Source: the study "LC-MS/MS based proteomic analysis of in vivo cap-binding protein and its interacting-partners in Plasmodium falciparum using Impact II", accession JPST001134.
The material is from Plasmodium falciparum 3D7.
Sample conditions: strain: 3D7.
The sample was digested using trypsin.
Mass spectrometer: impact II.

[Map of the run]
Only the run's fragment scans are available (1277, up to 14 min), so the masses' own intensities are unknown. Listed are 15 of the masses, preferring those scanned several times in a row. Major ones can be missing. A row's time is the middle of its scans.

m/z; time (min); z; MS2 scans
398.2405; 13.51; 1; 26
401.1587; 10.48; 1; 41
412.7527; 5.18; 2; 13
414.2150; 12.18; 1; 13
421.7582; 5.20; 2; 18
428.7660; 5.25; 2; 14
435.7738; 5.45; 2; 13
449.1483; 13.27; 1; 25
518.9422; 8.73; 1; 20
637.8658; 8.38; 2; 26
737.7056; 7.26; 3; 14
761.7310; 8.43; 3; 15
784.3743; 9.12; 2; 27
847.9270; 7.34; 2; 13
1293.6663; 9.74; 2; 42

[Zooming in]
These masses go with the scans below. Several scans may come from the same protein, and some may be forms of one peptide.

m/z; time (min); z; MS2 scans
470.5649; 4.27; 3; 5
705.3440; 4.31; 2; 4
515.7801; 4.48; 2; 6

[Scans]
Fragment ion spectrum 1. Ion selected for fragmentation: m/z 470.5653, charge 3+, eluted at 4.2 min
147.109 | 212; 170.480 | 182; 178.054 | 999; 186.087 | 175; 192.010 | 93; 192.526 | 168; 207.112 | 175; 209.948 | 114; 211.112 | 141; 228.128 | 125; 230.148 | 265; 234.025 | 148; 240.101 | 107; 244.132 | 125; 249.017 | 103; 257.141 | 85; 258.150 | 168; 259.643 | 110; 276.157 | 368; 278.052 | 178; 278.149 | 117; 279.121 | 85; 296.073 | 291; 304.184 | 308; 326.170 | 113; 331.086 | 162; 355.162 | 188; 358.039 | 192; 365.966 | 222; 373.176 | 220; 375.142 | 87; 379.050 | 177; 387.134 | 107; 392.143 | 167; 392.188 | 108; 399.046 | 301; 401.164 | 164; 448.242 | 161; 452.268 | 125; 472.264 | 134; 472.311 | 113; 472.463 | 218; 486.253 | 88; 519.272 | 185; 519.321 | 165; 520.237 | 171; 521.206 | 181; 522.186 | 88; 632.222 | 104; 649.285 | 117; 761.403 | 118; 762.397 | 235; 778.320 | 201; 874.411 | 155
Match: KEDFEELKDEK [confident, 98%]
Source protein: Polyadenylate-binding protein-interacting protein 1, putative (PF3D7_1107300, Q8IIS9)
Fragment assignments:
147.109 | 212 (n/a); 170.480 | 182 (n/a); 178.054 | 999 (n/a); 186.087 | 175 (n/a); 192.010 | 93 (n/a); 192.526 | 168 (n/a); 207.112 | 175 (n/a); 209.948 | 114 (n/a); 211.112 | 141 (n/a); 228.128 | 125 (n/a); 230.148 | 265 (a2); 234.025 | 148 (n/a); 240.101 | 107 (n/a); 244.132 | 125 (n/a); 249.017 | 103 (n/a); 257.141 | 85 (n/a); 258.150 | 168 (b2); 259.643 | 110 (n/a); 276.157 | 368 (y2); 278.052 | 178 (n/a); 278.149 | 117 (n/a); 279.121 | 85 (n/a); 296.073 | 291 (n/a); 304.184 | 308 (n/a); 326.170 | 113 (n/a); 331.086 | 162 (n/a); 355.162 | 188 (b3-H2O); 358.039 | 192 (n/a); 365.966 | 222 (n/a); 373.176 | 220 (b3); 375.142 | 87 (n/a); 379.050 | 177 (n/a); 387.134 | 107 (n/a); 392.143 | 167 (int(EDF)); 392.188 | 108 (n/a); 399.046 | 301 (n/a); 401.164 | 164 (n/a); 448.242 | 161 (n/a); 452.268 | 125 (n/a); 472.264 | 134 (n/a); 472.311 | 113 (n/a); 472.463 | 218 (n/a); 486.253 | 88 (int(ELKD)); 519.272 | 185 (y4); 519.321 | 165 (n/a); 520.237 | 171 (b4); 521.206 | 181 (n/a); 522.186 | 88 (n/a); 632.222 | 104 (n/a); 649.285 | 117 (b5); 761.403 | 118 (y6); 762.397 | 235 (n/a); 778.320 | 201 (b6); 874.411 | 155 (n/a)

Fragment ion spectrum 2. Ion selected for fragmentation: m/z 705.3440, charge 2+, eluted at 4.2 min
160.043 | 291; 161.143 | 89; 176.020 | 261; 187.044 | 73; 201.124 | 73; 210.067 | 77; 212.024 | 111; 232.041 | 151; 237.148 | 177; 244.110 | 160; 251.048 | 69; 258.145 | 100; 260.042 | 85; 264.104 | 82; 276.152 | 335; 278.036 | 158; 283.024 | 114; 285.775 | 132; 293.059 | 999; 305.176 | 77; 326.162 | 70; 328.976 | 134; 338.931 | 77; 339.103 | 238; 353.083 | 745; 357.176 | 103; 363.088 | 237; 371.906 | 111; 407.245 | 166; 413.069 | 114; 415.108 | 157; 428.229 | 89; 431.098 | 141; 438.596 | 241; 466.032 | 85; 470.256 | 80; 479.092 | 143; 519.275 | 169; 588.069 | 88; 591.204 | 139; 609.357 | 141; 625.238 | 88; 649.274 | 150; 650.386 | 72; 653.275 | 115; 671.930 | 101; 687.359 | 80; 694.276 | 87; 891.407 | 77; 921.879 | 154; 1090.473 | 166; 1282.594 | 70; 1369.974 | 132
Same neutral mass as scan 1, at another charge and at about the same time. Recurring here: scan 1's b2, b5, y2 and y4.
Match: KEDFEELKDEK [fairly confident, 90%]
Source protein: Polyadenylate-binding protein-interacting protein 1, putative (PF3D7_1107300, Q8IIS9)
Fragment assignments:
160.043 | 291 (n/a); 161.143 | 89 (n/a); 176.020 | 261 (n/a); 187.044 | 73 (n/a); 201.124 | 73 (n/a); 210.067 | 77 (n/a); 212.024 | 111 (n/a); 232.041 | 151 (n/a); 237.148 | 177 (n/a); 244.110 | 160 (n/a); 251.048 | 69 (n/a); 258.145 | 100 (b2); 260.042 | 85 (n/a); 264.104 | 82 (n/a); 276.152 | 335 (y2); 278.036 | 158 (n/a); 283.024 | 114 (n/a); 285.775 | 132 (n/a); 293.059 | 999 (n/a); 305.176 | 77 (n/a); 326.162 | 70 (n/a); 328.976 | 134 (n/a); 338.931 | 77 (n/a); 339.103 | 238 (n/a); 353.083 | 745 (n/a); 357.176 | 103 (n/a); 363.088 | 237 (n/a); 371.906 | 111 (n/a); 407.245 | 166 (n/a); 413.069 | 114 (n/a); 415.108 | 157 (n/a); 428.229 | 89 (n/a); 431.098 | 141 (n/a); 438.596 | 241 (n/a); 466.032 | 85 (n/a); 470.256 | 80 (n/a); 479.092 | 143 (n/a); 519.275 | 169 (y4); 588.069 | 88 (n/a); 591.204 | 139 (n/a); 609.357 | 141 (n/a); 625.238 | 88 (n/a); 649.274 | 150 (b5); 650.386 | 72 (n/a); 653.275 | 115 (n/a); 671.930 | 101 (n/a); 687.359 | 80 (n/a); 694.276 | 87 (n/a); 891.407 | 77 (b7); 921.879 | 154 (n/a); 1090.473 | 166 (n/a); 1282.594 | 70 (n/a); 1369.974 | 132 (n/a)

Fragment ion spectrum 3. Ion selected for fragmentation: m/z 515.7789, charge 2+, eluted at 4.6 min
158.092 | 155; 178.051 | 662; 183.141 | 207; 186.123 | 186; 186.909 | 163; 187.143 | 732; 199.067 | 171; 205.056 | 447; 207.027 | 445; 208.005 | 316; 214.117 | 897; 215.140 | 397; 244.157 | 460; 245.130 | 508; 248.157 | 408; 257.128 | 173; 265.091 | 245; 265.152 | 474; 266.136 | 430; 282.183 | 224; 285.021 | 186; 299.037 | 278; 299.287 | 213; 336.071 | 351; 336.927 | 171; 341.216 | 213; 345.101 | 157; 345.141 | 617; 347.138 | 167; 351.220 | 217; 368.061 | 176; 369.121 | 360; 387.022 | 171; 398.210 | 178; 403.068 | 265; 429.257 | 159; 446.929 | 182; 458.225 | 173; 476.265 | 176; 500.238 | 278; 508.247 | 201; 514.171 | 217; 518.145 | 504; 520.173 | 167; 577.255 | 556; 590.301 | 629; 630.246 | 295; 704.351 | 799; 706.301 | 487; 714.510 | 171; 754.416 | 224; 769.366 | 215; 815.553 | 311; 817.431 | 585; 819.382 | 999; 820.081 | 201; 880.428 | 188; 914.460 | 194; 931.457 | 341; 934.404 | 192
Match: VNINNDITK [confident, 98%]
Source protein: Polyadenylate-binding protein-interacting protein 1, putative (PF3D7_1107300, Q8IIS9)
Fragment assignments:
158.092 | 155 (n/a); 178.051 | 662 (n/a); 183.141 | 207 (n/a); 186.123 | 186 (a2); 186.909 | 163 (n/a); 187.143 | 732 (n/a); 199.067 | 171 (n/a); 205.056 | 447 (n/a); 207.027 | 445 (n/a); 208.005 | 316 (n/a); 214.117 | 897 (b2); 215.140 | 397 (n/a); 244.157 | 460 (n/a); 245.130 | 508 (n/a); 248.157 | 408 (y2); 257.128 | 173 (n/a); 265.091 | 245 (n/a); 265.152 | 474 (n/a); 266.136 | 430 (n/a); 282.183 | 224 (n/a); 285.021 | 186 (n/a); 299.037 | 278 (n/a); 299.287 | 213 (n/a); 336.071 | 351 (n/a); 336.927 | 171 (n/a); 341.216 | 213 (n/a); 345.101 | 157 (n/a); 345.141 | 617 (n/a); 347.138 | 167 (n/a); 351.220 | 217 (n/a); 368.061 | 176 (n/a); 369.121 | 360 (n/a); 387.022 | 171 (n/a); 398.210 | 178 (n/a); 403.068 | 265 (n/a); 429.257 | 159 (n/a); 446.929 | 182 (n/a); 458.225 | 173 (n/a); 476.265 | 176 (y4); 500.238 | 278 (n/a); 508.247 | 201 (n/a); 514.171 | 217 (n/a); 518.145 | 504 (n/a); 520.173 | 167 (n/a); 577.255 | 556 (n/a); 590.301 | 629 (y5); 630.246 | 295 (n/a); 704.351 | 799 (y6); 706.301 | 487 (n/a); 714.510 | 171 (n/a); 754.416 | 224 (n/a); 769.366 | 215 (n/a); 815.553 | 311 (n/a); 817.431 | 585 (y7); 819.382 | 999 (n/a); 820.081 | 201 (n/a); 880.428 | 188 (n/a); 914.460 | 194 (y8-NH3); 931.457 | 341 (y8); 934.404 | 192 (n/a)

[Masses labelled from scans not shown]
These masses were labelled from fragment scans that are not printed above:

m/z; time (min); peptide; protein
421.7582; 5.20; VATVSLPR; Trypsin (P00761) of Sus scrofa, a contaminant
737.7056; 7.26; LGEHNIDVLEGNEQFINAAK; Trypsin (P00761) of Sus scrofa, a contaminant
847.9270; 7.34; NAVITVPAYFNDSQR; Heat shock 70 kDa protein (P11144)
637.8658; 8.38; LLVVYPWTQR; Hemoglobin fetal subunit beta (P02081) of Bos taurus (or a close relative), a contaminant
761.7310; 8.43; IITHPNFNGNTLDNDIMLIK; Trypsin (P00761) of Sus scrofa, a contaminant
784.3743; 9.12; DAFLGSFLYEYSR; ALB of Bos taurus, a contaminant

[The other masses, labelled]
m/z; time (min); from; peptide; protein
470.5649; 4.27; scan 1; KEDFEELKDEK; Polyadenylate-binding protein-interacting protein 1, putative (Q8IIS9)
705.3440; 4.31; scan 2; KEDFEELKDEK; Polyadenylate-binding protein-interacting protein 1, putative (Q8IIS9)
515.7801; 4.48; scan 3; VNINNDITK; Polyadenylate-binding protein-interacting protein 1, putative (Q8IIS9)
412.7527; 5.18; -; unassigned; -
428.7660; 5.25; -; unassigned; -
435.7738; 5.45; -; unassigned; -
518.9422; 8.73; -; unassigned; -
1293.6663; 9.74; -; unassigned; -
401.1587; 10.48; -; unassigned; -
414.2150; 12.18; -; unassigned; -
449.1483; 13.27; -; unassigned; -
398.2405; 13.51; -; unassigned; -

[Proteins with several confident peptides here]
- Scans 1, 2 and 3: 2 peptides of Polyadenylate-binding protein-interacting protein 1, putative (PF3D7_1107300, Q8IIS9). These scans cover residues 2038-2048 and 2188-2196 of its 3334 residues.